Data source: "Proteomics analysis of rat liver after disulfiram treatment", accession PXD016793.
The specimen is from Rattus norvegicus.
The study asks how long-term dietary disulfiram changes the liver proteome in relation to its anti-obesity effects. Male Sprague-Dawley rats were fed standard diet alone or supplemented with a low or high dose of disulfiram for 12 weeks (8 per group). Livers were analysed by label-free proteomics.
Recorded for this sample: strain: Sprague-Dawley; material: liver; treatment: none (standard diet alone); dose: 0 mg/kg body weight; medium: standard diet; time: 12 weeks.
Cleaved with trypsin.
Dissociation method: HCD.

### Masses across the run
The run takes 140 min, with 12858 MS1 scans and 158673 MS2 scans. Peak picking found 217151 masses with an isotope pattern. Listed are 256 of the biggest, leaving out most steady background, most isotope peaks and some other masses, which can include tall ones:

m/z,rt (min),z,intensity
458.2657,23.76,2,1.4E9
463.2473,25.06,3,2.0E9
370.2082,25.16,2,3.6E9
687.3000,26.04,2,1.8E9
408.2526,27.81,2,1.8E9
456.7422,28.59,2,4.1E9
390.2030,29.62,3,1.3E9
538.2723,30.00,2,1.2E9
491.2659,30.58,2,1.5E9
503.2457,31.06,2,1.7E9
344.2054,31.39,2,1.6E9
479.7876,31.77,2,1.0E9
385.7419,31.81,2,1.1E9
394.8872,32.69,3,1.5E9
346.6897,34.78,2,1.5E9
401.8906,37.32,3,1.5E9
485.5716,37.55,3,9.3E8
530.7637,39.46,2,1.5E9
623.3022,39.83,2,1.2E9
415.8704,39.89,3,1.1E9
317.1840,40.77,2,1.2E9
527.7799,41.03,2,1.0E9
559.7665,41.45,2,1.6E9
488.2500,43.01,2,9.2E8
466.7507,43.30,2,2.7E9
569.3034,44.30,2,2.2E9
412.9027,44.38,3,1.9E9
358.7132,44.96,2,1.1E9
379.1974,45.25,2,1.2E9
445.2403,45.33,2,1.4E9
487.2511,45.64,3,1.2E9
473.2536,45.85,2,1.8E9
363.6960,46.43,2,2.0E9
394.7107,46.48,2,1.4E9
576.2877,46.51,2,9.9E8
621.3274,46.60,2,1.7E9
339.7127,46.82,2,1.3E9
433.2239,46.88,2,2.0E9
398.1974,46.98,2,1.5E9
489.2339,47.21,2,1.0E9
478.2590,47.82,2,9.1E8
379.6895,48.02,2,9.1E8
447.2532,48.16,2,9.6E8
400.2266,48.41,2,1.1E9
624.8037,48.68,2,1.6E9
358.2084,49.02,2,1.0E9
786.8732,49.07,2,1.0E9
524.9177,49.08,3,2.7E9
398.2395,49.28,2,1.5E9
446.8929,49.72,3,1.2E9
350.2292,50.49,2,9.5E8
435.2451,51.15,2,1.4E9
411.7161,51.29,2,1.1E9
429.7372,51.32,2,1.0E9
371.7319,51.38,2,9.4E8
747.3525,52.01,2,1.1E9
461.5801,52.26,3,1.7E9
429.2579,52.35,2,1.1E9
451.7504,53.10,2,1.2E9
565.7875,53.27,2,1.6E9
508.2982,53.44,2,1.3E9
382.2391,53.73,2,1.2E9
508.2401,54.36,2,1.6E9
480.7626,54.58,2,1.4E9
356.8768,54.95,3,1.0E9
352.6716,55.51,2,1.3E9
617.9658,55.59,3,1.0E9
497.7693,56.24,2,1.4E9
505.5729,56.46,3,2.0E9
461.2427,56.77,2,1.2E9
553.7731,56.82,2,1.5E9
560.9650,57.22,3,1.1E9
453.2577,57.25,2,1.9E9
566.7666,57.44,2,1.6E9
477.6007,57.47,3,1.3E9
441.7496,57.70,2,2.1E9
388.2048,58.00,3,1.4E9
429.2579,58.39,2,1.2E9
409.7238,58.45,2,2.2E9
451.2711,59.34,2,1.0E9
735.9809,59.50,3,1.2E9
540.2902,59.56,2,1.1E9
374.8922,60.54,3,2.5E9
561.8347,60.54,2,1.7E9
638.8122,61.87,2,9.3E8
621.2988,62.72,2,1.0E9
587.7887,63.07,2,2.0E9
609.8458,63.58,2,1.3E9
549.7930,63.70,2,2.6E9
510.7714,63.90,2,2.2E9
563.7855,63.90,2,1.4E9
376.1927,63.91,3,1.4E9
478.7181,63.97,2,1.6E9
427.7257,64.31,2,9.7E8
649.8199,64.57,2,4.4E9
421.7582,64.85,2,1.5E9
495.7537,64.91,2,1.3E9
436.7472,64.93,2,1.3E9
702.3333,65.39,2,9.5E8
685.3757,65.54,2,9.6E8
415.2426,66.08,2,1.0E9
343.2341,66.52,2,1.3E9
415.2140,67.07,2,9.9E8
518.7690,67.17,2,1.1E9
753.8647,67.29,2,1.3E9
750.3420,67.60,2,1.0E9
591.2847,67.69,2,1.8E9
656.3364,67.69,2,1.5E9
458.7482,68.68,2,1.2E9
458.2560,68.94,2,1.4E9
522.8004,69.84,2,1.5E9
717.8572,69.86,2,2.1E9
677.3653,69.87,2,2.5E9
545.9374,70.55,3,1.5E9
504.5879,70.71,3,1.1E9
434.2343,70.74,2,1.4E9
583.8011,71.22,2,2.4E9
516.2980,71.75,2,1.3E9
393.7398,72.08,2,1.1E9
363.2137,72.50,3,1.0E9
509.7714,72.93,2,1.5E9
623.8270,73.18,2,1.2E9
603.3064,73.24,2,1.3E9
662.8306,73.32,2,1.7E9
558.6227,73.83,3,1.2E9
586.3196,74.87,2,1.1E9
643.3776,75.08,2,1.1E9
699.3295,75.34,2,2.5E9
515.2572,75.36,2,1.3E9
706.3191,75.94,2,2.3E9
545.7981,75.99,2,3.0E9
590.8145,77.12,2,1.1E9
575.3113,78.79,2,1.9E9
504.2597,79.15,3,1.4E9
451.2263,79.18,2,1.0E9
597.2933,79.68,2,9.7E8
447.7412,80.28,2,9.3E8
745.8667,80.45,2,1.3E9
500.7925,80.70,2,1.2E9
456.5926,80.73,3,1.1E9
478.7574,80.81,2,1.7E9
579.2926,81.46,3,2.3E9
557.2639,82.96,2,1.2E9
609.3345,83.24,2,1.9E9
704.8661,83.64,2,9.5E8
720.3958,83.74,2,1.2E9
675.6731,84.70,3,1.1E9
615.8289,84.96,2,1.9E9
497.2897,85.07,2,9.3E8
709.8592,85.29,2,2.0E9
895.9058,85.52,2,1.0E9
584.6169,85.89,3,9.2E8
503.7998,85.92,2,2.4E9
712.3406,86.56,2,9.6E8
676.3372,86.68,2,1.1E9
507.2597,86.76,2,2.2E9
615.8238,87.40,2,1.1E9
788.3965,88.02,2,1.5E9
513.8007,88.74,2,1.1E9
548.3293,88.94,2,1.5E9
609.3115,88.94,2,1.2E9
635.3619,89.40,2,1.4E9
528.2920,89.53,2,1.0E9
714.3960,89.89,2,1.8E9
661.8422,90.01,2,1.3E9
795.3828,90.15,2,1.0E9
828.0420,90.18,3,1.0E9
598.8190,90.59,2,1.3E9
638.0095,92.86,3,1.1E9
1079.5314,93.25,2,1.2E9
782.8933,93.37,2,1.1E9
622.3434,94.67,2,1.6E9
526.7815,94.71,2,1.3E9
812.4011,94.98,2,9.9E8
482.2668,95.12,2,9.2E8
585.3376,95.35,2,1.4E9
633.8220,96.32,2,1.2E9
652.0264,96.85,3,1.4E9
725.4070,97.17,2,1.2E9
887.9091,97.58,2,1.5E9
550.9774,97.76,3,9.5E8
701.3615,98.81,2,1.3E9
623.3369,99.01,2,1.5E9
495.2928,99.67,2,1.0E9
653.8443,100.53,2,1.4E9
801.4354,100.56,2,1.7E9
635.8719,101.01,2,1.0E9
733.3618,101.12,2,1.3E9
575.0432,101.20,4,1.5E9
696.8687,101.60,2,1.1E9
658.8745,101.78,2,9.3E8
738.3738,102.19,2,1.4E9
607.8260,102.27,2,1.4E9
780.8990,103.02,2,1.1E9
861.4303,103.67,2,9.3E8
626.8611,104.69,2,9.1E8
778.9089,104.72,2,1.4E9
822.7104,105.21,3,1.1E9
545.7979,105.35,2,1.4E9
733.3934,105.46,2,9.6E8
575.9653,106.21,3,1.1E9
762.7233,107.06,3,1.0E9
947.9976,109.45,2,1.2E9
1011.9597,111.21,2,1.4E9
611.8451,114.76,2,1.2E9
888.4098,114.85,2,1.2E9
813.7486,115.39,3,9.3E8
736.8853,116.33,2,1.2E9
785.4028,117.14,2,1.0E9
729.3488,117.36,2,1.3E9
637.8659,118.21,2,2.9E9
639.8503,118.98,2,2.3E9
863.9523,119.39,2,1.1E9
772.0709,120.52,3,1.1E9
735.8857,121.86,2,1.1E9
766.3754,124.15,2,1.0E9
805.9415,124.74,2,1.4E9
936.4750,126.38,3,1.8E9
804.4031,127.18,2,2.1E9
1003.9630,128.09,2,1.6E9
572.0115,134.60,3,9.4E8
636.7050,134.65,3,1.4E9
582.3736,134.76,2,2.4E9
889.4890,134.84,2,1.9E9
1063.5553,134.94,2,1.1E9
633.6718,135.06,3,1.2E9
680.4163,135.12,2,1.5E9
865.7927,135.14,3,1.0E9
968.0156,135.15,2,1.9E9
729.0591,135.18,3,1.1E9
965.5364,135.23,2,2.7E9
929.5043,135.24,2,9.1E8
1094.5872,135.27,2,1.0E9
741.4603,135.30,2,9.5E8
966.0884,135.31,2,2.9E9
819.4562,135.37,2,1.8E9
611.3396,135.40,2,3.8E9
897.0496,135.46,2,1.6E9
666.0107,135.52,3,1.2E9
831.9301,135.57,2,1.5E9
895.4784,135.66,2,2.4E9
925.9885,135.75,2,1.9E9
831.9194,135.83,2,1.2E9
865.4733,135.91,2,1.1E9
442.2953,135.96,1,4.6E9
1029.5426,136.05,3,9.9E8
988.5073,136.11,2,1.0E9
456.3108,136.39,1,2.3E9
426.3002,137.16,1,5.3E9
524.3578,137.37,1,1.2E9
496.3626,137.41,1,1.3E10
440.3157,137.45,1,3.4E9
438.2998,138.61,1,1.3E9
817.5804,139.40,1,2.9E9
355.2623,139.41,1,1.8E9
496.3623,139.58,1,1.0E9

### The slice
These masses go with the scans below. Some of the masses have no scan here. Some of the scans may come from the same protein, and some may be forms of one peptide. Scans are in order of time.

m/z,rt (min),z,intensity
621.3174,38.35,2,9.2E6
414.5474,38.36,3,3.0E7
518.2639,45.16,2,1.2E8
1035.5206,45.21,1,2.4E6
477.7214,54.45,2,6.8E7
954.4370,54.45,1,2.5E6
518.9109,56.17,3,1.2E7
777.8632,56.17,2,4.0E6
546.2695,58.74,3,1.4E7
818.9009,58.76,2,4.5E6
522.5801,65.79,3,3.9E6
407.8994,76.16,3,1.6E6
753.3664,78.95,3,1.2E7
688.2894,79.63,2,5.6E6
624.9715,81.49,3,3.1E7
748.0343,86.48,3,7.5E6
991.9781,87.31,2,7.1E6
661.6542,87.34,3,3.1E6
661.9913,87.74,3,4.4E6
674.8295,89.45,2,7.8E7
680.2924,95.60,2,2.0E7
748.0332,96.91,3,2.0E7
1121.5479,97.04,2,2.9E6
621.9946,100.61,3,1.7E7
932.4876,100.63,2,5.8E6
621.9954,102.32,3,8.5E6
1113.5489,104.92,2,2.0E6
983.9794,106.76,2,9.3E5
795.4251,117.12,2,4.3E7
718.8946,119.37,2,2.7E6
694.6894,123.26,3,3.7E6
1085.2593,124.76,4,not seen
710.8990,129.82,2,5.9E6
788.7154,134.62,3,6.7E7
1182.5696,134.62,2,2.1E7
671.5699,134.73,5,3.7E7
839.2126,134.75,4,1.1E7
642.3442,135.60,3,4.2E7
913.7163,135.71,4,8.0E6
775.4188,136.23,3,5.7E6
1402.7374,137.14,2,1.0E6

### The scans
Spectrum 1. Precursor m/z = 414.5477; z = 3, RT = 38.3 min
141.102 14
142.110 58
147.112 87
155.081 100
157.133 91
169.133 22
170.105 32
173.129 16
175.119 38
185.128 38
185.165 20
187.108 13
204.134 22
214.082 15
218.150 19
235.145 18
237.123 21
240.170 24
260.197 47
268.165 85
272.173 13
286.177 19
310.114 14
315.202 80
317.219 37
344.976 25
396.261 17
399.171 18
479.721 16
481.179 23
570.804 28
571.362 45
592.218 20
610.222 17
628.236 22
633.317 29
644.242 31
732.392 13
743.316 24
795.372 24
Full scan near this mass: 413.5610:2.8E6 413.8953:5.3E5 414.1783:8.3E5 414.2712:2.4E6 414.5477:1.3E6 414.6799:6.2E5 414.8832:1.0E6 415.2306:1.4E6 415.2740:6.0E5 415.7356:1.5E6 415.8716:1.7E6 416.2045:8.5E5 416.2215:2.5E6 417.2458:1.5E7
Best hit: ALVYGNHGDPAK
How sure: 0.99
Alternative assignments: none close
What each peak is: 147.112 y1, 218.150 y2, 315.202 y3, 795.372 y8, 479.721 y9++, 185.128 b2, 157.133 a2, 310.114 internal-HGD

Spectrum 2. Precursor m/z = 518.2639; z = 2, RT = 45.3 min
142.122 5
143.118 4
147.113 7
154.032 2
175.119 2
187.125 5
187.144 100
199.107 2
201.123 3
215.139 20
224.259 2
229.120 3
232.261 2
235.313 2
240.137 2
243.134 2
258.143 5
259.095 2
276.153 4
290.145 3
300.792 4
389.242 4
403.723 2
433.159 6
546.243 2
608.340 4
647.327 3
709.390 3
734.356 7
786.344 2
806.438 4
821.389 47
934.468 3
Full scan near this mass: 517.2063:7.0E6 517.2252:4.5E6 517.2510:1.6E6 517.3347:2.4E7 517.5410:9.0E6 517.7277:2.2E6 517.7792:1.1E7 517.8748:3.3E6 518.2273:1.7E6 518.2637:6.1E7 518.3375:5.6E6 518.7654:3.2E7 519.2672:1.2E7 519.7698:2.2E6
Best hit: TLSSEELEK
How sure: 0.99
Alternative assignments: none close
What each peak is: 147.113 y1, 276.153 y2, 389.242 y3, 647.327 y5, 734.356 y6, 821.389 y7, 934.468 y8, 215.139 b2, 258.143 y2-H2O, 187.144 a2, 201.123 internal-LS, 243.134 internal-EL, 433.159 internal-SSEE

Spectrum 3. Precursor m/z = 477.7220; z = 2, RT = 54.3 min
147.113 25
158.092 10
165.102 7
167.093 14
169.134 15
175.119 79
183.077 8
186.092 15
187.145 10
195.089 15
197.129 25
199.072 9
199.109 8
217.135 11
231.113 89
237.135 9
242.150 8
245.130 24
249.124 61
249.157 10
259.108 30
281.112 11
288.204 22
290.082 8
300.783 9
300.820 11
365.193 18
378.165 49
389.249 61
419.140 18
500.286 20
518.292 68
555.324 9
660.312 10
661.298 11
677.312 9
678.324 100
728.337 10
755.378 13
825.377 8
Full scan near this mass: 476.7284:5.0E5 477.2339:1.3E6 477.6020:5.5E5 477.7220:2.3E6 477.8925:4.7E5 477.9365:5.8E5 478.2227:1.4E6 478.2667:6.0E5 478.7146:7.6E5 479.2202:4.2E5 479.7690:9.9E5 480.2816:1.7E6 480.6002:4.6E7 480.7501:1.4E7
Best hit: EFC[Carbamidomethyl]ETLR
How sure: 0.99
Alternative assignments: none close
What each peak is: 175.119 y1, 288.204 y2, 389.249 y3, 518.292 y4, 678.324 y5, 158.092 y1-NH3, 500.286 y4-H2O, 660.312 y5-H2O, 661.298 y5-NH3, 259.108 b2-H2O, 419.140 b3-H2O, 249.124 a2, 290.082 internal-C[Carbamidomethyl]E

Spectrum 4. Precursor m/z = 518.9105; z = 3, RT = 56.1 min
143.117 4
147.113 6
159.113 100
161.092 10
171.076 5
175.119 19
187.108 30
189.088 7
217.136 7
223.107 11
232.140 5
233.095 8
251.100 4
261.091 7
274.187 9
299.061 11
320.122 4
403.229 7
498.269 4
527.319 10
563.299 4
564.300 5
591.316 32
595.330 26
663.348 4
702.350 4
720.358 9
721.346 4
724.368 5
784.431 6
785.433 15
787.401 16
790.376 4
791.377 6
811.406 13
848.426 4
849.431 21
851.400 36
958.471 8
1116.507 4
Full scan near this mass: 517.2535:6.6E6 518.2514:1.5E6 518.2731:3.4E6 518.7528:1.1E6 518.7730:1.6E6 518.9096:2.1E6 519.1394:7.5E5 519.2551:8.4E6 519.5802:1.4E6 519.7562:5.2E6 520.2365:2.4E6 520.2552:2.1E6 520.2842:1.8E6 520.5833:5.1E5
Best hit: TSSYSAFSEPSHVR
How sure: 0.99
Alternative assignments: none close
What each peak is: 175.119 y1, 274.187 y2, 595.330 y5, 724.368 y6, 811.406 y7, 958.471 y8, 189.088 b2, 171.076 b2-H2O, 161.092 a2

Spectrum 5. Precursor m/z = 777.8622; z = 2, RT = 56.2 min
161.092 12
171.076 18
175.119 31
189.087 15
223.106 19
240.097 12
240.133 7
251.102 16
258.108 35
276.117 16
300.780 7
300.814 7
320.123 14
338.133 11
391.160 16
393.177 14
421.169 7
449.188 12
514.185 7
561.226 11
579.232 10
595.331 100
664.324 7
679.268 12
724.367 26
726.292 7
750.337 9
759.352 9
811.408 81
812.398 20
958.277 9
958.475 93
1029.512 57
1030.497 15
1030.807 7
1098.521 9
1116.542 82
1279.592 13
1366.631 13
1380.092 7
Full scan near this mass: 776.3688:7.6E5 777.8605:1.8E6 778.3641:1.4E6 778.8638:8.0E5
Same neutral mass as scan 4, in a different charge state and at about the same time. Recurring here: scan 4's b2, y1, y5, y6, y7 and y8.
Best hit: TSSYSAFSEPSHVR
How sure: 0.99
Alternative assignments: none close
What each peak is: 175.119 y1, 595.331 y5, 724.367 y6, 811.408 y7, 958.475 y8, 1029.512 y9, 1116.542 y10, 1279.592 y11, 1366.631 y12, 189.087 b2, 276.117 b3, 1098.521 y10-H2O, 171.076 b2-H2O, 258.108 b3-H2O, 421.169 b4-H2O, 579.232 b6-H2O, 161.092 a2, 223.106 internal-SY-CO, 251.102 internal-SY, 320.123 internal-SSY-H2O, 338.133 internal-SSY, 393.177 internal-SAFS

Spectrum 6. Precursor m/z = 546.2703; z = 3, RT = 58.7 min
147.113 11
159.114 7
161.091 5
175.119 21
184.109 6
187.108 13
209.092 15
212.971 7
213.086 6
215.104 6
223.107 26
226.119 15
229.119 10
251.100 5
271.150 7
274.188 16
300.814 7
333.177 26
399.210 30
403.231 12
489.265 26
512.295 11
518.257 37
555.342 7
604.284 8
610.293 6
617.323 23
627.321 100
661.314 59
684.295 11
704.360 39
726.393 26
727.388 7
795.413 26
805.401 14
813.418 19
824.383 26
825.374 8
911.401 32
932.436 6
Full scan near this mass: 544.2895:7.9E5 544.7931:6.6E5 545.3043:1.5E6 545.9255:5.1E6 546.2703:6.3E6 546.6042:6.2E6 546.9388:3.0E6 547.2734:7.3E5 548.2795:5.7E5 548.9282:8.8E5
Best hit: RNQLDVSYGDGVGEK
How sure: 0.99
Alternative assignments: none close
What each peak is: 147.113 y1, 333.177 y3, 489.265 y5, 604.284 y6, 661.314 y7, 824.383 y8, 911.401 y9, 271.150 b2, 399.210 b3, 512.295 b4, 627.321 b5, 726.393 b6, 813.418 b7, 610.293 b5-NH3, 795.413 b7-H2O, 159.114 internal-VS-CO, 187.108 internal-VS, 215.104 internal-DV, 229.119 internal-LD

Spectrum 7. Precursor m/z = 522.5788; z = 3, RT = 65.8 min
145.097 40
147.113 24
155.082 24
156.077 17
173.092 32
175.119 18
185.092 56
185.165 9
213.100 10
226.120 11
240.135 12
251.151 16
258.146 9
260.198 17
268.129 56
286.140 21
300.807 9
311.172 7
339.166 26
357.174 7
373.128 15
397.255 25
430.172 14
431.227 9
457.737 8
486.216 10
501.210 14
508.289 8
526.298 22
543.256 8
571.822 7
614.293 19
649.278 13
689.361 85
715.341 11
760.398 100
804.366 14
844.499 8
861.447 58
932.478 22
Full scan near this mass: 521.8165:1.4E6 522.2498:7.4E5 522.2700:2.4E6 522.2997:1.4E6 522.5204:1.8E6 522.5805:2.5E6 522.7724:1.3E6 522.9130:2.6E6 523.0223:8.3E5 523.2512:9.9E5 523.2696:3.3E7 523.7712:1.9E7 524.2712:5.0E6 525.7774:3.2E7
Best hit: RYPSNEGIYLC[Carbamidomethyl]GH
How sure: 0.90
Alternative assignments: none close
What each peak is: 156.077 y1, 213.100 y2, 373.128 y3, 486.216 y4, 649.278 y5, 804.366 b7

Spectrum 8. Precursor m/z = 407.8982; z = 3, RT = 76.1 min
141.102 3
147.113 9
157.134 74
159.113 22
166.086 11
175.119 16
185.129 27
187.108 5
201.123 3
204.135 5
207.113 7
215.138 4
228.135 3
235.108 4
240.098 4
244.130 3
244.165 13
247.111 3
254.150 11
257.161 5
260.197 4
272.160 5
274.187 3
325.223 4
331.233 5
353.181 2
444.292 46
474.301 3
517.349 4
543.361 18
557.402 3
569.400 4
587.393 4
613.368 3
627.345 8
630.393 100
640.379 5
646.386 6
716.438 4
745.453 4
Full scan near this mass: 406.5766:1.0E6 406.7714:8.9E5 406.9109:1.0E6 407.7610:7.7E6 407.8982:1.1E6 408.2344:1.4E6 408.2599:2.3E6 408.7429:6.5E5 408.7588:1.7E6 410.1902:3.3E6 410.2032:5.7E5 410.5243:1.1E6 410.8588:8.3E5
Best hit: IESFVETLKR
How sure: 0.90
Alternative assignments: none close
What each peak is: 175.119 y1, 517.349 y4, 646.386 y5, 745.453 y6, 215.138 a2

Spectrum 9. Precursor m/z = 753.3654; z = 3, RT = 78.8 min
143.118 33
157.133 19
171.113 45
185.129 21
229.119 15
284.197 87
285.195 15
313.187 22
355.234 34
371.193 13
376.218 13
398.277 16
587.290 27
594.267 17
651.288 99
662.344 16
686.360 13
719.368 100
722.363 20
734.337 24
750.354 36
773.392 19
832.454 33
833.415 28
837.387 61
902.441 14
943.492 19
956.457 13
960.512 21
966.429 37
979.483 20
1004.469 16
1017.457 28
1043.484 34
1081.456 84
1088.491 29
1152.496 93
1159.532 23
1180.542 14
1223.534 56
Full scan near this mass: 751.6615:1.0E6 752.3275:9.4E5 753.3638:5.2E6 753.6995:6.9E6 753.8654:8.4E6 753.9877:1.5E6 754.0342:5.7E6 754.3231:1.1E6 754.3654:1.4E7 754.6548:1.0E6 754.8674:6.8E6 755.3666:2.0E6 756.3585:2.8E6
Best hit: M[Oxidation]KTEEVVGNFM[Oxidation]QIGSQATQK
How sure: 0.90
Alternative assignments: none close
What each peak is: 376.218 y3, 662.344 y6, 719.368 y7, 832.454 y8, 960.512 y9, 734.337 b6, 833.415 b7, 1004.469 b9, 943.492 y9-NH3, 313.187 b3-CH4SO
Probably mixed in: GILAADESVGTM[Oxidation]GNR/2 at m/z 753.86, with 171.113 b2, 284.197 b3, 355.234 b4, 594.267 y5, 651.288 y6, 750.354 y7, 837.387 y8, 966.429 y9, 1081.456 y10, 1152.496 y11, 1223.534 y12

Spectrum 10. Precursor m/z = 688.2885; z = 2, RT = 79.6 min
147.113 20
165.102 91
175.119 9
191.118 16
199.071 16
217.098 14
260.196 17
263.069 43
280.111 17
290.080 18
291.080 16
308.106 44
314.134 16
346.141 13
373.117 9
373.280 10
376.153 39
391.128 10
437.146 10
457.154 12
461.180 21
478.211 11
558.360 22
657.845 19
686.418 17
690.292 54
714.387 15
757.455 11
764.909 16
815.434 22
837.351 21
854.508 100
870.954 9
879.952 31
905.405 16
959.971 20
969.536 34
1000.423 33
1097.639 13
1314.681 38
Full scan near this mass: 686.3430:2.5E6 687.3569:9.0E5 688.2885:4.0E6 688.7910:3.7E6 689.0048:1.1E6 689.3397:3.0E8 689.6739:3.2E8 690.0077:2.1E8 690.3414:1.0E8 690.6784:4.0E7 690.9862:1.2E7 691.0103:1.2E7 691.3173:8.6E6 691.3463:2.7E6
Best hit: M[Oxidation]DIYFPDEDSK
How sure: 0.99
Alternative assignments: none close
What each peak is: 147.113 y1, 478.211 y4, 690.292 y6, 1000.423 y8, 263.069 b2, 376.153 b3, 199.071 b2-CH4SO, 457.154 internal-PDED

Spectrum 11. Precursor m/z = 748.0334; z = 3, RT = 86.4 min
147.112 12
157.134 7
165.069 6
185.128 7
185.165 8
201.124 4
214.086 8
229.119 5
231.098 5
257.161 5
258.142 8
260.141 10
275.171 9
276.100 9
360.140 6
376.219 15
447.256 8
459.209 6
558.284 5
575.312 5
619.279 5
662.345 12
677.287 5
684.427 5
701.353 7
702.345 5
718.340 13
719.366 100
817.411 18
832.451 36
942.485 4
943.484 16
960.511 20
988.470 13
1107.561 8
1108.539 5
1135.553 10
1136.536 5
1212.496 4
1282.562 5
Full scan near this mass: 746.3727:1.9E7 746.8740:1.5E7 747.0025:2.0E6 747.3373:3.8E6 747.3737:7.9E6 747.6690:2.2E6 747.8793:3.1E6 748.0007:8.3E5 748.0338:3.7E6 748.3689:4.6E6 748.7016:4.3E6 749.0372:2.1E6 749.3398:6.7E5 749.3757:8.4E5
Relative to scan 9, the neutral mass is about 16.00 Da lighter. The peaks in common include that scan's y3, y6, y7, y8 and y9. Moved by the same mass: scan 9's b6 to 718.340, b7 to 817.411, b9 to 988.470.
Best hit: MKTEEVVGNFM[Oxidation]QIGSQATQK
How sure: 0.99
Alternative assignments: none close
What each peak is: 147.112 y1, 275.171 y2, 376.219 y3, 447.256 y4, 575.312 y5, 662.345 y6, 719.366 y7, 832.451 y8, 960.511 y9, 260.141 b2, 619.279 b5, 718.340 b6, 817.411 b7, 988.470 b9, 1135.553 b10, 257.161 y2-H2O, 258.142 y2-NH3, 558.284 y5-NH3, 701.353 y7-H2O, 702.345 y7-NH3, 943.484 y9-NH3, 201.124 internal-EV-CO, 229.119 internal-EV, 231.098 internal-TE, 276.100 internal-M[Oxidation]Q, 360.140 internal-TEE, 459.209 internal-TEEV

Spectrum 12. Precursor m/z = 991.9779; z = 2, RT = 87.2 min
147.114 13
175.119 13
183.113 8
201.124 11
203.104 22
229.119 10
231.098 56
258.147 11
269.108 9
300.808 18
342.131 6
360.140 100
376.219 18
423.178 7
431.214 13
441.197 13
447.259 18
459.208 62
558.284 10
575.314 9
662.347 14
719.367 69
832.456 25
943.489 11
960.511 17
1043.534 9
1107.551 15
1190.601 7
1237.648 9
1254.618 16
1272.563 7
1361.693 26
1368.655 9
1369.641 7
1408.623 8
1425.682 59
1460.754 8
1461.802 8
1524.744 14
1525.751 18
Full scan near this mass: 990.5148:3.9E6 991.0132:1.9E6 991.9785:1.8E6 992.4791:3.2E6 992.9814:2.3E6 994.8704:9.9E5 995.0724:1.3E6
Against scan 11, the neutral mass is about 259.14 Da lighter. Recurring here: that scan's y1, y3, y4, y5, y6, y7, y8 and y9. Moved by the same mass: that scan's b5 to 360.140 (b3 here), b6 to 459.208 (b4 here), b7 to 558.284 (b5 here).
Best hit: TEEVVGNFM[Oxidation]QIGSQATQK
How sure: 0.99
Alternative assignments: none close
What each peak is: 147.114 y1, 376.219 y3, 447.259 y4, 575.314 y5, 662.347 y6, 719.367 y7, 832.456 y8, 960.511 y9, 1107.551 y10, 1254.618 y11, 1368.655 y12, 1425.682 y13, 1524.744 y14, 231.098 b2, 360.140 b3, 459.208 b4, 558.284 b5, 1408.623 b13, 258.147 y2-NH3, 943.489 y9-NH3, 1460.754 y14-CH4SO, 342.131 b3-H2O, 441.197 b4-H2O, 203.104 a2, 431.214 a4, 201.124 internal-EV-CO, 229.119 internal-EV, 1525.751 y14 isotope

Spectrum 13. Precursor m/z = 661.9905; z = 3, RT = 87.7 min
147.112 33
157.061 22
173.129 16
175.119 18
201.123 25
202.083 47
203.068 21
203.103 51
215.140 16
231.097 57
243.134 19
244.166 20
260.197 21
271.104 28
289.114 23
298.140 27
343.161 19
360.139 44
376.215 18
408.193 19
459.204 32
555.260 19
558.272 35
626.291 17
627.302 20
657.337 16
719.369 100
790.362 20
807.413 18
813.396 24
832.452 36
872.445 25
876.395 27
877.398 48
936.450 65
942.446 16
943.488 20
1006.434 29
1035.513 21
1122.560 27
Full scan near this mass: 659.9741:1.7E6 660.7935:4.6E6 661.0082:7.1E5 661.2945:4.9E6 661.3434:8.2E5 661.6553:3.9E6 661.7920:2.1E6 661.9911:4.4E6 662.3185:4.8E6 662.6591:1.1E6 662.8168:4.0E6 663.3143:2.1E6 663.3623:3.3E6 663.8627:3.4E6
Best hit: TEEVVGNFM[Oxidation]QIGSQATQK isolated at M+1
How sure: 0.99
Alternative assignments: none close
What each peak is: 147.112 y1, 376.215 y3, 719.369 y7, 832.452 y8, 231.097 b2, 360.139 b3, 459.204 b4, 558.272 b5, 876.395 b8, 943.488 y9-NH3, 1006.434 b9-NH3, 203.103 a2, 877.398 b8 isotope

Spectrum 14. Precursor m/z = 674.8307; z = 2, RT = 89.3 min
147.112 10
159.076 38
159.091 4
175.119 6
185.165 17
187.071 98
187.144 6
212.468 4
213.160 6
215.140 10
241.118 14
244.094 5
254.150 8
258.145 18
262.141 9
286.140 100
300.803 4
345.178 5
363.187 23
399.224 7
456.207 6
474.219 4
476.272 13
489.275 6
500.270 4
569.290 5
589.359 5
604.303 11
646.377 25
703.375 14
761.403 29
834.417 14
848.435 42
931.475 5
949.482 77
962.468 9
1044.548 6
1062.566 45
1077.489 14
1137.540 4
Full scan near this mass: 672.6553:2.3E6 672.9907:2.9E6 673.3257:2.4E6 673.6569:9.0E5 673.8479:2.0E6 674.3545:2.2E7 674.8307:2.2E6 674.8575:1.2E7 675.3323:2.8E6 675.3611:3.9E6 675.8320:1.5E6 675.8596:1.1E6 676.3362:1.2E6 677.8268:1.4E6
Best hit: GTLDQMVDQVSR
How sure: 0.99
Alternative assignments: none close
What each peak is: 175.119 y1, 489.275 y4, 604.303 y5, 703.375 y6, 834.417 y7, 962.468 y8, 1077.489 y9, 159.076 b2, 254.150 b3-H2O

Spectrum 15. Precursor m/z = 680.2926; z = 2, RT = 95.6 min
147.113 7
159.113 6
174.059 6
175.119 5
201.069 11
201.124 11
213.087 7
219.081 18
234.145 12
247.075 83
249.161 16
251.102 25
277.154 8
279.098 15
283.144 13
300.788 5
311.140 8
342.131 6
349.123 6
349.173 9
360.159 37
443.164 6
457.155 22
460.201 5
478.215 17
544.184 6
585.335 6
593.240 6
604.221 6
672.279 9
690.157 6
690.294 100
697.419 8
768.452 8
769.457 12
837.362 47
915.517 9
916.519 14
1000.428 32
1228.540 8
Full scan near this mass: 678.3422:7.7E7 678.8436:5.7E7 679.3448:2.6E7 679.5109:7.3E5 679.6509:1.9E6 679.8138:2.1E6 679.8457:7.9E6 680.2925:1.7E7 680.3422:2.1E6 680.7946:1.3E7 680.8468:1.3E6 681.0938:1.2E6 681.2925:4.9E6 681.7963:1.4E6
Against scan 10, this peptide measures about 15.99 Da lighter. Shared peaks include that scan's y1, y4, y6 and y8. Moved by the same mass: that scan's b2 to 247.075, b3 to 360.159.
Best hit: MDIYFPDEDSK
How sure: 0.99
Alternative assignments: none close
What each peak is: 147.113 y1, 234.145 y2, 349.173 y3, 478.215 y4, 593.240 y5, 690.294 y6, 837.362 y7, 1000.428 y8, 1228.540 y10, 247.075 b2, 360.159 b3, 460.201 y4-H2O, 672.279 y6-H2O, 219.081 a2, 213.087 internal-PD, 249.161 internal-IY-CO, 277.154 internal-IY, 283.144 internal-YF-CO, 311.140 internal-YF, 342.131 internal-PDE, 457.155 internal-PDED

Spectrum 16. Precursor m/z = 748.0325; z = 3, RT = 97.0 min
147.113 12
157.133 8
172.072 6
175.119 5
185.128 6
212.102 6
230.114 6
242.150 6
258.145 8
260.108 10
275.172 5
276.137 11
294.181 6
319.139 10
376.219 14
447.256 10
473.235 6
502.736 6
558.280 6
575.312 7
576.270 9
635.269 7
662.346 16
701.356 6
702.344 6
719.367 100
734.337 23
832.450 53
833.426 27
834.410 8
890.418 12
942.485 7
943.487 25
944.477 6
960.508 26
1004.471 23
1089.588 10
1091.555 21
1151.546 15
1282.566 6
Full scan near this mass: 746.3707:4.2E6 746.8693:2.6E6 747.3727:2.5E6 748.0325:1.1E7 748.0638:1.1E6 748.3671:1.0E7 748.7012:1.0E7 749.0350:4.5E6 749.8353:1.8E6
The same precursor as scan 11, but 11 min later. A modification may sit on another residue here, which would move the fragments between the two sites. Recurring here: that scan's y2, y3, y4, y5, y6, y7, y8 and y9.
Best hit: M[Oxidation]KTEEVVGNFMQIGSQATQK
How sure: 0.99
Alternative assignments: none close
What each peak is: 147.113 y1, 275.172 y2, 376.219 y3, 447.256 y4, 575.312 y5, 662.346 y6, 719.367 y7, 832.450 y8, 960.508 y9, 1091.555 y10, 276.137 b2, 635.269 b5, 734.337 b6, 890.418 b8, 1004.471 b9, 502.736 b9++, 1151.546 b10, 576.270 b10++, 1282.566 b11, 258.145 y2-NH3, 701.356 y7-H2O, 702.344 y7-NH3, 943.487 y9-NH3, 172.072 internal-GN, 212.102 internal-TQ-H2O, 230.114 internal-TQ, 242.150 internal-QI, 260.108 internal-MQ, 319.139 internal-GNF

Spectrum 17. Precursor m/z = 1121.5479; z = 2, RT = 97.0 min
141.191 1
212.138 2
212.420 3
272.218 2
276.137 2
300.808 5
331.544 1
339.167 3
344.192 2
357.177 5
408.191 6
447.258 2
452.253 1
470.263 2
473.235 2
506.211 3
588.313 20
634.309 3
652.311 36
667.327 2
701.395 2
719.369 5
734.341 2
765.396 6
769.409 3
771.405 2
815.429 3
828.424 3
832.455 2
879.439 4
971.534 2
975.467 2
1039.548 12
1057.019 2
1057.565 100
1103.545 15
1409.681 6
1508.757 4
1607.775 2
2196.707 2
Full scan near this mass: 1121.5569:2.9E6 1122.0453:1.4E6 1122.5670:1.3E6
Same neutral mass as scan 11, at another charge, but 11 min later. A modification may sit on another residue here, which would move the fragments between the two sites. Shared peaks include scan 11's y4, y7 and y8.
Best hit: M[Oxidation]KTEEVVGNFMQIGSQATQK
How sure: 0.90
Alternative assignments: none close
What each peak is: 447.258 y4, 719.369 y7, 832.455 y8, 1409.681 y13, 1508.757 y14, 276.137 b2, 734.341 b6, 815.429 y8-NH3, 212.138 b2-CH4SO, 769.409 b7-CH4SO, 975.467 b18-H2O++

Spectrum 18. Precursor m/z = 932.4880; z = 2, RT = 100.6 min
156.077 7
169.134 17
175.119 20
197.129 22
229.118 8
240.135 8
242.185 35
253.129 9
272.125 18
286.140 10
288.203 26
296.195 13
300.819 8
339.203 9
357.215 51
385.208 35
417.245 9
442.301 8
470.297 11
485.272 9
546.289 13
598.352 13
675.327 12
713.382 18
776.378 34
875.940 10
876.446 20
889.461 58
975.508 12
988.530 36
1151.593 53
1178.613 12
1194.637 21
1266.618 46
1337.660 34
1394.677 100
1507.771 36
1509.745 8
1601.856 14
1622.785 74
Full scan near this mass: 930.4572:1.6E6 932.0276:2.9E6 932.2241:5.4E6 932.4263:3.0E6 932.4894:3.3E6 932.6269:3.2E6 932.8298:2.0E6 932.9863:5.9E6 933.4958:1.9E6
Best hit: LKDLGADYVLTEEELR
How sure: 0.99
Alternative assignments: none close
What each peak is: 175.119 y1, 288.203 y2, 417.245 y3, 546.289 y4, 675.327 y5, 776.378 y6, 889.461 y7, 988.530 y8, 1151.593 y9, 1266.618 y10, 1337.660 y11, 1394.677 y12, 1507.771 y13, 1622.785 y14, 875.940 y15++, 242.185 b2, 357.215 b3, 470.297 b4, 598.352 b6, 713.382 b7, 876.446 b8, 975.508 b9, 339.203 b3-H2O, 442.301 a4, 229.118 internal-DL, 286.140 internal-DLG

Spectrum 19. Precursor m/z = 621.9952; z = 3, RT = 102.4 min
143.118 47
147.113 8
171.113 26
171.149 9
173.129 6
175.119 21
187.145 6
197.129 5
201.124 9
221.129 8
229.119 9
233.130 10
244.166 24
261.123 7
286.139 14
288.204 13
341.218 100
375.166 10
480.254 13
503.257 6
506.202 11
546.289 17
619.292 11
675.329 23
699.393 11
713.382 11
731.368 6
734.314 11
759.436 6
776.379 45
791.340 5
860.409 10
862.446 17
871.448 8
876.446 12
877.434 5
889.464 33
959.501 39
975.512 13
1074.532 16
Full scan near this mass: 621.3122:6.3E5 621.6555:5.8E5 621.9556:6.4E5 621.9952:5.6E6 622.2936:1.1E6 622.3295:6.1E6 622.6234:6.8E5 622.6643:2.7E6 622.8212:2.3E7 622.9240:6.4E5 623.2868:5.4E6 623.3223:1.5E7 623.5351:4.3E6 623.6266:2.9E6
The same neutral mass as scan 18, at another charge, but 2 min later. Recurring here: that scan's b8, b9, y1, y2, y4, y5, y6 and y7.
Best hit: LKDLGADYVLTEEELR
How sure: 0.99
Alternative assignments: none close
What each peak is: 175.119 y1, 288.204 y2, 546.289 y4, 675.329 y5, 776.379 y6, 889.464 y7, 503.257 y13+++, 713.382 b7, 876.446 b8, 975.512 b9, 871.448 y7-H2O
Probably mixed in: GLDPYNMLPPK/2 at m/z 622.82, with 147.113 y1, 171.113 b2, 244.166 y2, 286.139 b3, 341.218 y3, 791.340 b7, 862.446 y7, 959.501 y8, 1074.532 y9

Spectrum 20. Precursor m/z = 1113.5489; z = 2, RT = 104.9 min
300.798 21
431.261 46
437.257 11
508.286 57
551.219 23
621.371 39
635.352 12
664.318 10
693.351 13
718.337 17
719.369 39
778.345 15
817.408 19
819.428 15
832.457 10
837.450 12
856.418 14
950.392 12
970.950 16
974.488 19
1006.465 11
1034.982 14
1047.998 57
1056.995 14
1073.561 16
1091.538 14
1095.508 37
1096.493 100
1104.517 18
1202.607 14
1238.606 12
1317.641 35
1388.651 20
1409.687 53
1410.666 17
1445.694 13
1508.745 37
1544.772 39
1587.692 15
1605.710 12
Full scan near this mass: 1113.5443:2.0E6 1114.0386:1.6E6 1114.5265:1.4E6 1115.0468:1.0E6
Relative to scan 16, this peptide measures about 15.99 Da lighter. The peaks in common include scan 16's y7, y8 and y10. Shifted by that mass: scan 16's b6 to 718.337.
Best hit: MKTEEVVGNFMQIGSQATQK
How sure: 0.90
Alternative assignments: none close
What each peak is: 719.369 y7, 832.457 y8, 1091.538 y10, 1238.606 y11, 1409.687 y13, 1508.745 y14, 718.337 b6, 817.408 b7, 1073.561 y10-H2O, 856.418 b8-H2O, 1104.517 precursor-H2O++

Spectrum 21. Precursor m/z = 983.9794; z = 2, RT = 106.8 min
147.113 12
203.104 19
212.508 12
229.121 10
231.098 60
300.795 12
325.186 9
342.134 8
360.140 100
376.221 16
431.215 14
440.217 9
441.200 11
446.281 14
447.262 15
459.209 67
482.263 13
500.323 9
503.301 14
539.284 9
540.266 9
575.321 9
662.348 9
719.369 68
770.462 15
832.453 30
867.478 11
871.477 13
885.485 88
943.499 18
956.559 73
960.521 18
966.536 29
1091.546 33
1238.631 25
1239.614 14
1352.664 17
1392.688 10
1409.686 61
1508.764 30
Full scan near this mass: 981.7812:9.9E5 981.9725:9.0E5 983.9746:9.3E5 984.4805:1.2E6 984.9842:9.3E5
Compared with scan 12, the neutral mass is about 16.00 Da lighter. Recurring here: that scan's b4, y1, y3, y5, y6, y7, y8 and y9. Moved by the same mass: scan 12's y10 to 1091.546, y11 to 1238.631, y12 to 1352.664, y13 to 1409.686, y14 to 1508.764.
Best hit: TEEVVGNFMQIGSQATQK
How sure: 0.99
Alternative assignments: none close
What each peak is: 147.113 y1, 376.221 y3, 575.321 y5, 662.348 y6, 719.369 y7, 832.453 y8, 960.521 y9, 1091.546 y10, 1238.631 y11, 1352.664 y12, 1409.686 y13, 1508.764 y14, 231.098 b2, 360.140 b3, 459.209 b4, 342.134 b3-H2O, 441.200 b4-H2O, 540.266 b5-H2O, 203.104 a2, 431.215 a4, 229.121 internal-EV

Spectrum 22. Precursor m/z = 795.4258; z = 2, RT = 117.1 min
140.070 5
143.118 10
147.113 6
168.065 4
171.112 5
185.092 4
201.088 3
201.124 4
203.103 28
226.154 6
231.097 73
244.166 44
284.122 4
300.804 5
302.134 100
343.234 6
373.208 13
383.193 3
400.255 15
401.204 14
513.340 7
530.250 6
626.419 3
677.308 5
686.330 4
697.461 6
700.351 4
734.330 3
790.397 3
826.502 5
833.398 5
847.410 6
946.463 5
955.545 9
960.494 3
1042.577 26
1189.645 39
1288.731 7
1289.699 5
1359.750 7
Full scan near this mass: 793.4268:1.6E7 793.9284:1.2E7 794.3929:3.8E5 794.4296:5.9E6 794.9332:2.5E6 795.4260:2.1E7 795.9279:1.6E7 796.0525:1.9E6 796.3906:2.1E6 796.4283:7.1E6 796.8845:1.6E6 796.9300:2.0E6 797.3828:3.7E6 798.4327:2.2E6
Best hit: TEAVFSEEALIGVPK
How sure: 0.99
Alternative assignments: none close
What each peak is: 147.113 y1, 244.166 y2, 343.234 y3, 400.255 y4, 513.340 y5, 626.419 y6, 697.461 y7, 826.502 y8, 955.545 y9, 1042.577 y10, 1189.645 y11, 1359.750 y13, 231.097 b2, 302.134 b3, 401.204 b4, 226.154 y2-H2O, 284.122 b3-H2O, 383.193 b4-H2O, 203.103 a2, 373.208 a4, 143.118 internal-AV-CO, 171.112 internal-AV, 201.088 internal-EA

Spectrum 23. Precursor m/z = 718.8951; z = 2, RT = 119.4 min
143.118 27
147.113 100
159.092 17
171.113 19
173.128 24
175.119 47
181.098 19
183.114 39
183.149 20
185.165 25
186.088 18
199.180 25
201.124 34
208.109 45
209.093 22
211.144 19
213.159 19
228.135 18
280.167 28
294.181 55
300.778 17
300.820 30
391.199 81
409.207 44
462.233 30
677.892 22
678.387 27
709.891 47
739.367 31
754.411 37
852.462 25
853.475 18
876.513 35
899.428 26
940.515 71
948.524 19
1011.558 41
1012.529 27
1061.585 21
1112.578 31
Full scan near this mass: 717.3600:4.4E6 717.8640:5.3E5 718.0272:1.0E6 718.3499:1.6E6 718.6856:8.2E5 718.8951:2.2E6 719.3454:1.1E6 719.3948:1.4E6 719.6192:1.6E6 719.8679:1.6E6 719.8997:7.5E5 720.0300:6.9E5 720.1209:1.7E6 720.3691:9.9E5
Best hit: QPVTASVSM[Oxidation]LIFK
How sure: 0.99
Alternative assignments: none close
What each peak is: 147.113 y1, 294.181 y2, 754.411 y6, 853.475 y7, 940.515 y8, 1011.558 y9, 876.513 y8-CH4SO, 208.109 b2-H2O, 209.093 b2-NH3, 409.207 b4-NH3, 899.428 b9-H2O, 1012.529 b10-H2O, 709.891 precursor-H2O++, 173.128 internal-VT-CO, 183.114 internal-VT-H2O, 201.124 internal-VT

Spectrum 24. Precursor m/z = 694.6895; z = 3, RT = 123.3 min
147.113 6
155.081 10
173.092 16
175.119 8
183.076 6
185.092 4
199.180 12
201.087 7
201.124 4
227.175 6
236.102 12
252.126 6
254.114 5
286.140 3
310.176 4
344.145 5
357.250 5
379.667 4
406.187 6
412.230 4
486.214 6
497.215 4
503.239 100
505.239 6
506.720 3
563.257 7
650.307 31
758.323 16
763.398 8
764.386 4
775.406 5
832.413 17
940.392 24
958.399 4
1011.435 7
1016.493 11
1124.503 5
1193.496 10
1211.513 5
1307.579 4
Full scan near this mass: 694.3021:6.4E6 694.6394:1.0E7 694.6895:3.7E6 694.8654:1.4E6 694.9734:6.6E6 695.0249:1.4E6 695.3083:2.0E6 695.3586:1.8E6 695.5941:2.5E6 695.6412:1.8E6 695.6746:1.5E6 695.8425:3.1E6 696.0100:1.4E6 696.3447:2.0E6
Best hit: LLTSGGLSEDFSFHYAPLK
How sure: 0.60
Alternative assignments: none close
What each peak is: 147.113 y1, 357.250 y3, 227.175 b2, 199.180 a2

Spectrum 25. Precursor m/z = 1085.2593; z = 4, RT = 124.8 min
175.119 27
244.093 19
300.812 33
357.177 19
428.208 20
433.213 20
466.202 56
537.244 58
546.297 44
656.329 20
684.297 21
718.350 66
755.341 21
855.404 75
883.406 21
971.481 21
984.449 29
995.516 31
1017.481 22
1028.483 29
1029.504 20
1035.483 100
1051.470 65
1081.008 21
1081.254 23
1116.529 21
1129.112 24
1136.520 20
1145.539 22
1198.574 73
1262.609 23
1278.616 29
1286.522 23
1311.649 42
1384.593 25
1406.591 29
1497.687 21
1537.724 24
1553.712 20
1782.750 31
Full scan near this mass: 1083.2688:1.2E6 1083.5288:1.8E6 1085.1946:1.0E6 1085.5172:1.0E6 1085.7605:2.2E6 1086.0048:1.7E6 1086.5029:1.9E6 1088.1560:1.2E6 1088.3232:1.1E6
Best hit: EGAAHAFAQYNMDQFTPVKIEGYDDQ[Deamidated]VLITEHGDLGNSR
How sure: 0.45
Alternative assignments: EGAAHAFAQYNMDQFTPVKIEGYDDQVLITEHGDLGNSR isolated at M+1 [0.30]
A deamidated peptide is hard to tell from a heavier isotope of the unmodified one.
What each peak is for the first candidate: 175.119 y1, 433.213 y4, 546.297 y5, 718.350 y7, 855.404 y8, 428.208 y8++, 984.449 y9, 1198.574 y11, 1311.649 y12, 656.329 y12++, 1116.529 y20++, 1278.616 y23++, 466.202 b5, 537.244 b6, 684.297 b7, 755.341 b8, 883.406 b9, 1406.591 b13, 1782.750 b16, 1051.470 y19-NH3++, 1081.008 precursor-NH3++++, 244.093 internal-DQ, 1081.254 precursor-NH3++++ isotope

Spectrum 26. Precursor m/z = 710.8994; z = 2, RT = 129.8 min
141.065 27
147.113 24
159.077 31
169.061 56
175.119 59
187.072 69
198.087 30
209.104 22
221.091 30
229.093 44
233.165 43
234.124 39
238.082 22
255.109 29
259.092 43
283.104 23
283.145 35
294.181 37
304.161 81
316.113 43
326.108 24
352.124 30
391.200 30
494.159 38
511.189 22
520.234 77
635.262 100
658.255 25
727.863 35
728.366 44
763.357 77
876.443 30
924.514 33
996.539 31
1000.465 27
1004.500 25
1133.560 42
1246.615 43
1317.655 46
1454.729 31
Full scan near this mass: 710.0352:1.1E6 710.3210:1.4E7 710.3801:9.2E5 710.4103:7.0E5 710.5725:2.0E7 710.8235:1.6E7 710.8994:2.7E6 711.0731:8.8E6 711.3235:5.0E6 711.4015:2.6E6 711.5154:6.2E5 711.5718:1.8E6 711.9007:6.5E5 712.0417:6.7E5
Relative to scan 23, this peptide measures about 15.99 Da lighter. Recurring here: scan 23's y1 and y2. Shifted by that mass: scan 23's y8 to 924.514.
Best hit: QPVTASVSMLIFK
How sure: 0.90
Alternative assignments: none close
What each peak is: 147.113 y1, 294.181 y2, 924.514 y8
Probably mixed in: EGGGNNFYGEEMVHALEQLKDSEER/4 at m/z 710.32, with 175.119 y1, 187.072 b2, 304.161 y2, 520.234 y4, 635.262 y5, 763.357 y6, 876.443 y7, 1004.500 y8, 1454.729 y12

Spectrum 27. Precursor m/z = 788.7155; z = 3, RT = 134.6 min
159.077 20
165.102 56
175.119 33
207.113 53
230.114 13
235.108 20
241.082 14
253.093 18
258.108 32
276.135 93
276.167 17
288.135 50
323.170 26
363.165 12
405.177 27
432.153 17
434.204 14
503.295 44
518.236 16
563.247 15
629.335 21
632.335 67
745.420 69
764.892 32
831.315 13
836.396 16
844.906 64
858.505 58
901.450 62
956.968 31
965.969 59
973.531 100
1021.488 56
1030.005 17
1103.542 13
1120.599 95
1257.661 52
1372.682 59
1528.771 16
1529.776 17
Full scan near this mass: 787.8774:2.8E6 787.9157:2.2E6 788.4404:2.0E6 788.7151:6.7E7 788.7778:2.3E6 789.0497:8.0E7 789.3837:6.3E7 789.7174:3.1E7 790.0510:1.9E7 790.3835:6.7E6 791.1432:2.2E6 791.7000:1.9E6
Best hit: ASFQELC[Carbamidomethyl]GVDHFDIIENLTR
How sure: 0.99
Alternative assignments: none close
What each peak is: 175.119 y1, 276.167 y2, 503.295 y4, 632.335 y5, 745.420 y6, 858.505 y7, 973.531 y8, 1120.599 y9, 1257.661 y10, 629.335 y10++, 1372.682 y11, 1528.771 y13, 764.892 y13++, 844.906 y14++, 901.450 y15++, 965.969 y16++, 1030.005 y17++, 1103.542 y18++, 159.077 b2, 434.204 b4, 563.247 b5, 836.396 y14-NH3++, 956.968 y16-H2O++, 1021.488 y17-NH3++, 288.135 b3-H2O, 207.113 internal-SF-CO, 230.114 internal-QE-CO, 235.108 internal-SF, 253.093 internal-DH, 258.108 internal-QE, 276.135 internal-FQ, 363.165 internal-SFQ, 405.177 internal-FQE, 432.153 internal-C[Carbamidomethyl]GVD, 1529.776 y13 isotope

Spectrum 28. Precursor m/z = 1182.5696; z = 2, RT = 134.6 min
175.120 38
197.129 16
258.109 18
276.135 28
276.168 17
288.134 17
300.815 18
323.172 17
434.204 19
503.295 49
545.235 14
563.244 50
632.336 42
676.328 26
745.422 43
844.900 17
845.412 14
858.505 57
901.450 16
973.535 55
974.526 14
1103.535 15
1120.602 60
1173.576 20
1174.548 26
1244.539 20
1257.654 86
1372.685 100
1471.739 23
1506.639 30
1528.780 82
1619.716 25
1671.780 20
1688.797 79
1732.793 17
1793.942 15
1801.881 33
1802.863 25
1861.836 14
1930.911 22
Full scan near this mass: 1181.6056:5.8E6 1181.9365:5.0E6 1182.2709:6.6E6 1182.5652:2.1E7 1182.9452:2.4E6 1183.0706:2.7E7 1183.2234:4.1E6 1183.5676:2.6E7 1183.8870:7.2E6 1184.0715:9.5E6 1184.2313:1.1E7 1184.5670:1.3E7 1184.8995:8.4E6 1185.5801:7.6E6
The same neutral mass as scan 27, at another charge and at about the same time. Recurring here: that scan's y8, y9, y10, y11, y13, y14++, y15++ and y18++.
Best hit: ASFQELC[Carbamidomethyl]GVDHFDIIENLTR
How sure: 0.99
Alternative assignments: none close
What each peak is: 175.120 y1, 276.168 y2, 503.295 y4, 632.336 y5, 745.422 y6, 858.505 y7, 973.535 y8, 1120.602 y9, 1257.654 y10, 1372.685 y11, 1471.739 y12, 1528.780 y13, 1688.797 y14, 844.900 y14++, 1801.881 y15, 901.450 y15++, 1930.911 y16, 1103.535 y18++, 434.204 b4, 563.244 b5, 676.328 b6, 1244.539 b11, 1506.639 b13, 1619.716 b14, 1732.793 b15, 1861.836 b16, 1671.780 y14-NH3, 288.134 b3-H2O, 545.235 b5-H2O, 1173.576 precursor-H2O++, 258.109 internal-QE, 276.135 internal-FQ

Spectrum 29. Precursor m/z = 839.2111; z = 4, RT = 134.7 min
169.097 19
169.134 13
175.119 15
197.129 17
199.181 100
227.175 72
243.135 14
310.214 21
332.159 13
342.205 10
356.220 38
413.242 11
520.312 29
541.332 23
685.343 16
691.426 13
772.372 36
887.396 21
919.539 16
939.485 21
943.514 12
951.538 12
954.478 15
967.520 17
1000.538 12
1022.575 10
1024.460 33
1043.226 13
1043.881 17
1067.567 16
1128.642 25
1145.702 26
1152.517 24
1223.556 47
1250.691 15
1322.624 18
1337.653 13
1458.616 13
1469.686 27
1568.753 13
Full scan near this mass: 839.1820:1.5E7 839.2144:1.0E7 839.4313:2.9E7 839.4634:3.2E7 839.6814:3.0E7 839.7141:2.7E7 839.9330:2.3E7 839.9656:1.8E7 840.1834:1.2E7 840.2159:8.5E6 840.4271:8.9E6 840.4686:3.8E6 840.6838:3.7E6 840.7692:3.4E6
Best hit: LLEVAPARPVVPAYPVLVFVAQHDSPEFHR
How sure: 0.99
Alternative assignments: none close
What each peak is: 175.119 y1, 685.343 y5, 772.372 y6, 887.396 y7, 1024.460 y8, 1152.517 y9, 1223.556 y10, 1322.624 y11, 1469.686 y12, 1568.753 y13, 939.485 y16++, 943.514 y25+++, 1043.226 y28+++, 227.175 b2, 356.220 b3, 1145.702 b11, 199.181 a2, 169.097 internal-AP, 169.134 internal-PV-CO, 197.129 internal-PV, 243.135 internal-LE, 310.214 internal-PVL, 332.159 internal-PAY, 342.205 internal-LEV, 413.242 internal-LEVA

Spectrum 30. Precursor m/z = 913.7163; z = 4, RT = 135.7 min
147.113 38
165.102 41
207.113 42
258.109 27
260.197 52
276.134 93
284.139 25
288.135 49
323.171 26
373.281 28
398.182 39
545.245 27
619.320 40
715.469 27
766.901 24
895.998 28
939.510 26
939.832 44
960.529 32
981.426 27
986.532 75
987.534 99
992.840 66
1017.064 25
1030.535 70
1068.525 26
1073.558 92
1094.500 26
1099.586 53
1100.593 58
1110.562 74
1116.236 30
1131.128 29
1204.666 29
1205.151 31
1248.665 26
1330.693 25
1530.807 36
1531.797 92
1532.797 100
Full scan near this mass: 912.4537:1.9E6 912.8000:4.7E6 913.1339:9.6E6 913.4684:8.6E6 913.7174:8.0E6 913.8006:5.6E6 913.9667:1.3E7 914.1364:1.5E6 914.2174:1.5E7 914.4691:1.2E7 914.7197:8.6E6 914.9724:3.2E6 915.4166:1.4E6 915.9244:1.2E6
Best hit: ASFQELC[Carbamidomethyl]GVDHFDIIENLTREDYALTQIILK
How sure: 0.99
Alternative assignments: none close
What each peak is: 147.113 y1, 260.197 y2, 373.281 y3, 715.469 y6, 895.998 y15++, 960.529 y16++, 1017.064 y17++, 1131.128 y19++, 1204.666 y20++, 1330.693 y22++, 939.510 y24+++, 992.840 y25+++, 1030.535 y26+++, 1073.558 y27+++, 1116.236 y28+++, 288.135 b3-H2O

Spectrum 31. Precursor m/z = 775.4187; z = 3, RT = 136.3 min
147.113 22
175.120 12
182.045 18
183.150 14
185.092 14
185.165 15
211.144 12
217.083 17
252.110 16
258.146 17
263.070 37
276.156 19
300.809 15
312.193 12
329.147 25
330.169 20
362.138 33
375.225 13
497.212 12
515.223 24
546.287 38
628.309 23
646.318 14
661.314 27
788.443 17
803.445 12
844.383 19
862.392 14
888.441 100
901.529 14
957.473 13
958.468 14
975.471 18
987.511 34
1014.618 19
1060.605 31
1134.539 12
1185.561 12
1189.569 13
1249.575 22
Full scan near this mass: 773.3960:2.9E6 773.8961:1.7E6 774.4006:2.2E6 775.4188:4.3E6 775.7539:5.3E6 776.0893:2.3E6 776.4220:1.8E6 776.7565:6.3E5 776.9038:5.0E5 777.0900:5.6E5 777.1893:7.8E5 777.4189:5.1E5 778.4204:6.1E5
Best hit: NHSPDEFKELILILC[Carbamidomethyl]NLIR
How sure: 0.90
Alternative assignments: none close
What each peak is: 175.120 y1, 788.443 y6, 901.529 y7, 1014.618 y8, 252.110 b2
Probably mixed in: SGTTWLSEIVDM[Oxidation]VLNDGNVEK/3 at m/z 775.04, with 147.113 y1, 276.156 y2, 375.225 y3, 546.287 y5, 646.318 b6, 661.314 y6, 862.392 b8, 888.441 y8, 987.511 y9, 1189.569 b11, 1249.575 y11

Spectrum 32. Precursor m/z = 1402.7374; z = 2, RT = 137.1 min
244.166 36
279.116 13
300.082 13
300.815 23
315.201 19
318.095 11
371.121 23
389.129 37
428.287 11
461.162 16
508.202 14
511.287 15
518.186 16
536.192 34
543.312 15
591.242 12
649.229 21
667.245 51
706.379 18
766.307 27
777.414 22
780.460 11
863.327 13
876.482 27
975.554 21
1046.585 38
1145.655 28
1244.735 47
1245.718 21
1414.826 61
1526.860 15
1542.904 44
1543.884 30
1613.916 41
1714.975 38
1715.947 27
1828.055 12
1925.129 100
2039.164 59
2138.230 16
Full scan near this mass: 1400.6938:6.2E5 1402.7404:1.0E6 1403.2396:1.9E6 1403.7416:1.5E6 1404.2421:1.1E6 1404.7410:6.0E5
Best hit: DDSAFMVNPLTAQGIVVAVVAYDIAPK
How sure: 0.99
Alternative assignments: none close
What each peak is: 244.166 y2, 315.201 y3, 428.287 y4, 543.312 y5, 706.379 y6, 777.414 y7, 876.482 y8, 975.554 y9, 1046.585 y10, 1145.655 y11, 1244.735 y12, 1414.826 y14, 1542.904 y15, 1613.916 y16, 1714.975 y17, 1828.055 y18, 1925.129 y19, 2039.164 y20, 2138.230 y21, 318.095 b3, 389.129 b4, 536.192 b5, 667.245 b6, 766.307 b7, 300.082 b3-H2O, 371.121 b4-H2O, 518.186 b5-H2O, 649.229 b6-H2O, 863.327 b8-NH3, 508.202 a5, 279.116 internal-FM, 511.287 internal-PLTAQ

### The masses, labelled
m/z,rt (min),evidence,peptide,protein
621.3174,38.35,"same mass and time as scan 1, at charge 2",ALVYGNHGDPAK,Mecr
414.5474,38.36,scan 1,ALVYGNHGDPAK,Mecr
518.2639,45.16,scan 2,TLSSEELEK,Afmid
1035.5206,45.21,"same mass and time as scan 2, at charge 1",TLSSEELEK,Afmid
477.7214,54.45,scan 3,EFC[Carbamidomethyl]ETLR,Afmid
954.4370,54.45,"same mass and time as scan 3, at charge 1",EFC[Carbamidomethyl]ETLR,Afmid
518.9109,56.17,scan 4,TSSYSAFSEPSHVR,Mecr
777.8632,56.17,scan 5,TSSYSAFSEPSHVR,Mecr
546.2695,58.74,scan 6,RNQLDVSYGDGVGEK,Afmid
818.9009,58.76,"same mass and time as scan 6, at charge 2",RNQLDVSYGDGVGEK,Afmid
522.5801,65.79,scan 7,RYPSNEGIYLC[Carbamidomethyl]GH,Afmid
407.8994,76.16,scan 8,IESFVETLKR,Eif2b2
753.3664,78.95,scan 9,M[Oxidation]KTEEVVGNFM[Oxidation]QIGSQATQK,Afmid
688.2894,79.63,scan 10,M[Oxidation]DIYFPDEDSK,Afmid
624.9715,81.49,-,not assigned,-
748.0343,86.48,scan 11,MKTEEVVGNFM[Oxidation]QIGSQATQK,Afmid
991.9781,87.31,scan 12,TEEVVGNFM[Oxidation]QIGSQATQK,Afmid
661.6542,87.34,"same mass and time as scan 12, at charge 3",TEEVVGNFM[Oxidation]QIGSQATQK,Afmid
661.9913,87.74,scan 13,TEEVVGNFM[Oxidation]QIGSQATQK isolated at M+1,Afmid
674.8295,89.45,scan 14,GTLDQMVDQVSR,Afmid
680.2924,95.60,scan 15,MDIYFPDEDSK,Afmid
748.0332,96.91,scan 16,M[Oxidation]KTEEVVGNFMQIGSQATQK,Afmid
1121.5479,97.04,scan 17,M[Oxidation]KTEEVVGNFMQIGSQATQK,Afmid
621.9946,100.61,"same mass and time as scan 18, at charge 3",LKDLGADYVLTEEELR,Mecr
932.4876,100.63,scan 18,LKDLGADYVLTEEELR,Mecr
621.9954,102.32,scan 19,LKDLGADYVLTEEELR,Mecr
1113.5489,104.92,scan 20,MKTEEVVGNFMQIGSQATQK,Afmid
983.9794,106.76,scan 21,TEEVVGNFMQIGSQATQK,Afmid
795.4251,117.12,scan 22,TEAVFSEEALIGVPK,Mecr
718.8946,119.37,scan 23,QPVTASVSM[Oxidation]LIFK,Mecr
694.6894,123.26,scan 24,LLTSGGLSEDFSFHYAPLK (uncertain),"Eif2b2, if the peptide is right"
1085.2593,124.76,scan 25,EGAAHAFAQYNMDQFTPVKIEGYDDQ[Deamidated]VLITEHGDLGNSR (only a guess),"Capza1, if the peptide is right"
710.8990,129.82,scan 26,QPVTASVSMLIFK,Mecr
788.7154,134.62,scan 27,ASFQELC[Carbamidomethyl]GVDHFDIIENLTR,Afmid
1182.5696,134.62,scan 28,ASFQELC[Carbamidomethyl]GVDHFDIIENLTR,Afmid
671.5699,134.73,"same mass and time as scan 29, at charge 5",LLEVAPARPVVPAYPVLVFVAQHDSPEFHR,Afmid
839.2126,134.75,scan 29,LLEVAPARPVVPAYPVLVFVAQHDSPEFHR,Afmid
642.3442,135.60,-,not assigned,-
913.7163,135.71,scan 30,ASFQELC[Carbamidomethyl]GVDHFDIIENLTREDYALTQIILK,Afmid
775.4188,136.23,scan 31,NHSPDEFKELILILC[Carbamidomethyl]NLIR,Mecr
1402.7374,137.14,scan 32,DDSAFMVNPLTAQGIVVAVVAYDIAPK,Afmid

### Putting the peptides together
- Scans 1, 4, 5, 18, 19, 22, 23, 26 and 31: 6 peptides of Enoyl-[acyl-carrier-protein] reductase, mitochondrial (Mecr, Q9Z311). These scans cover residues 31-56, 140-154, 228-243, 291-303 and 318-336 of its 373 residues.
- Scans 2, 3, 6, 7, 9, 10, 11, 12, 13, 14, 15, 16, 17, 20, 21, 27, 28, 29, 30 and 32: 12 peptides of Kynurenine formamidase (Afmid, M0RC77). These scans cover residues 16-24, 35-54, 60-85, 104-142, 150-162, 225-254, 258-264 and 270-300 of its 306 residues.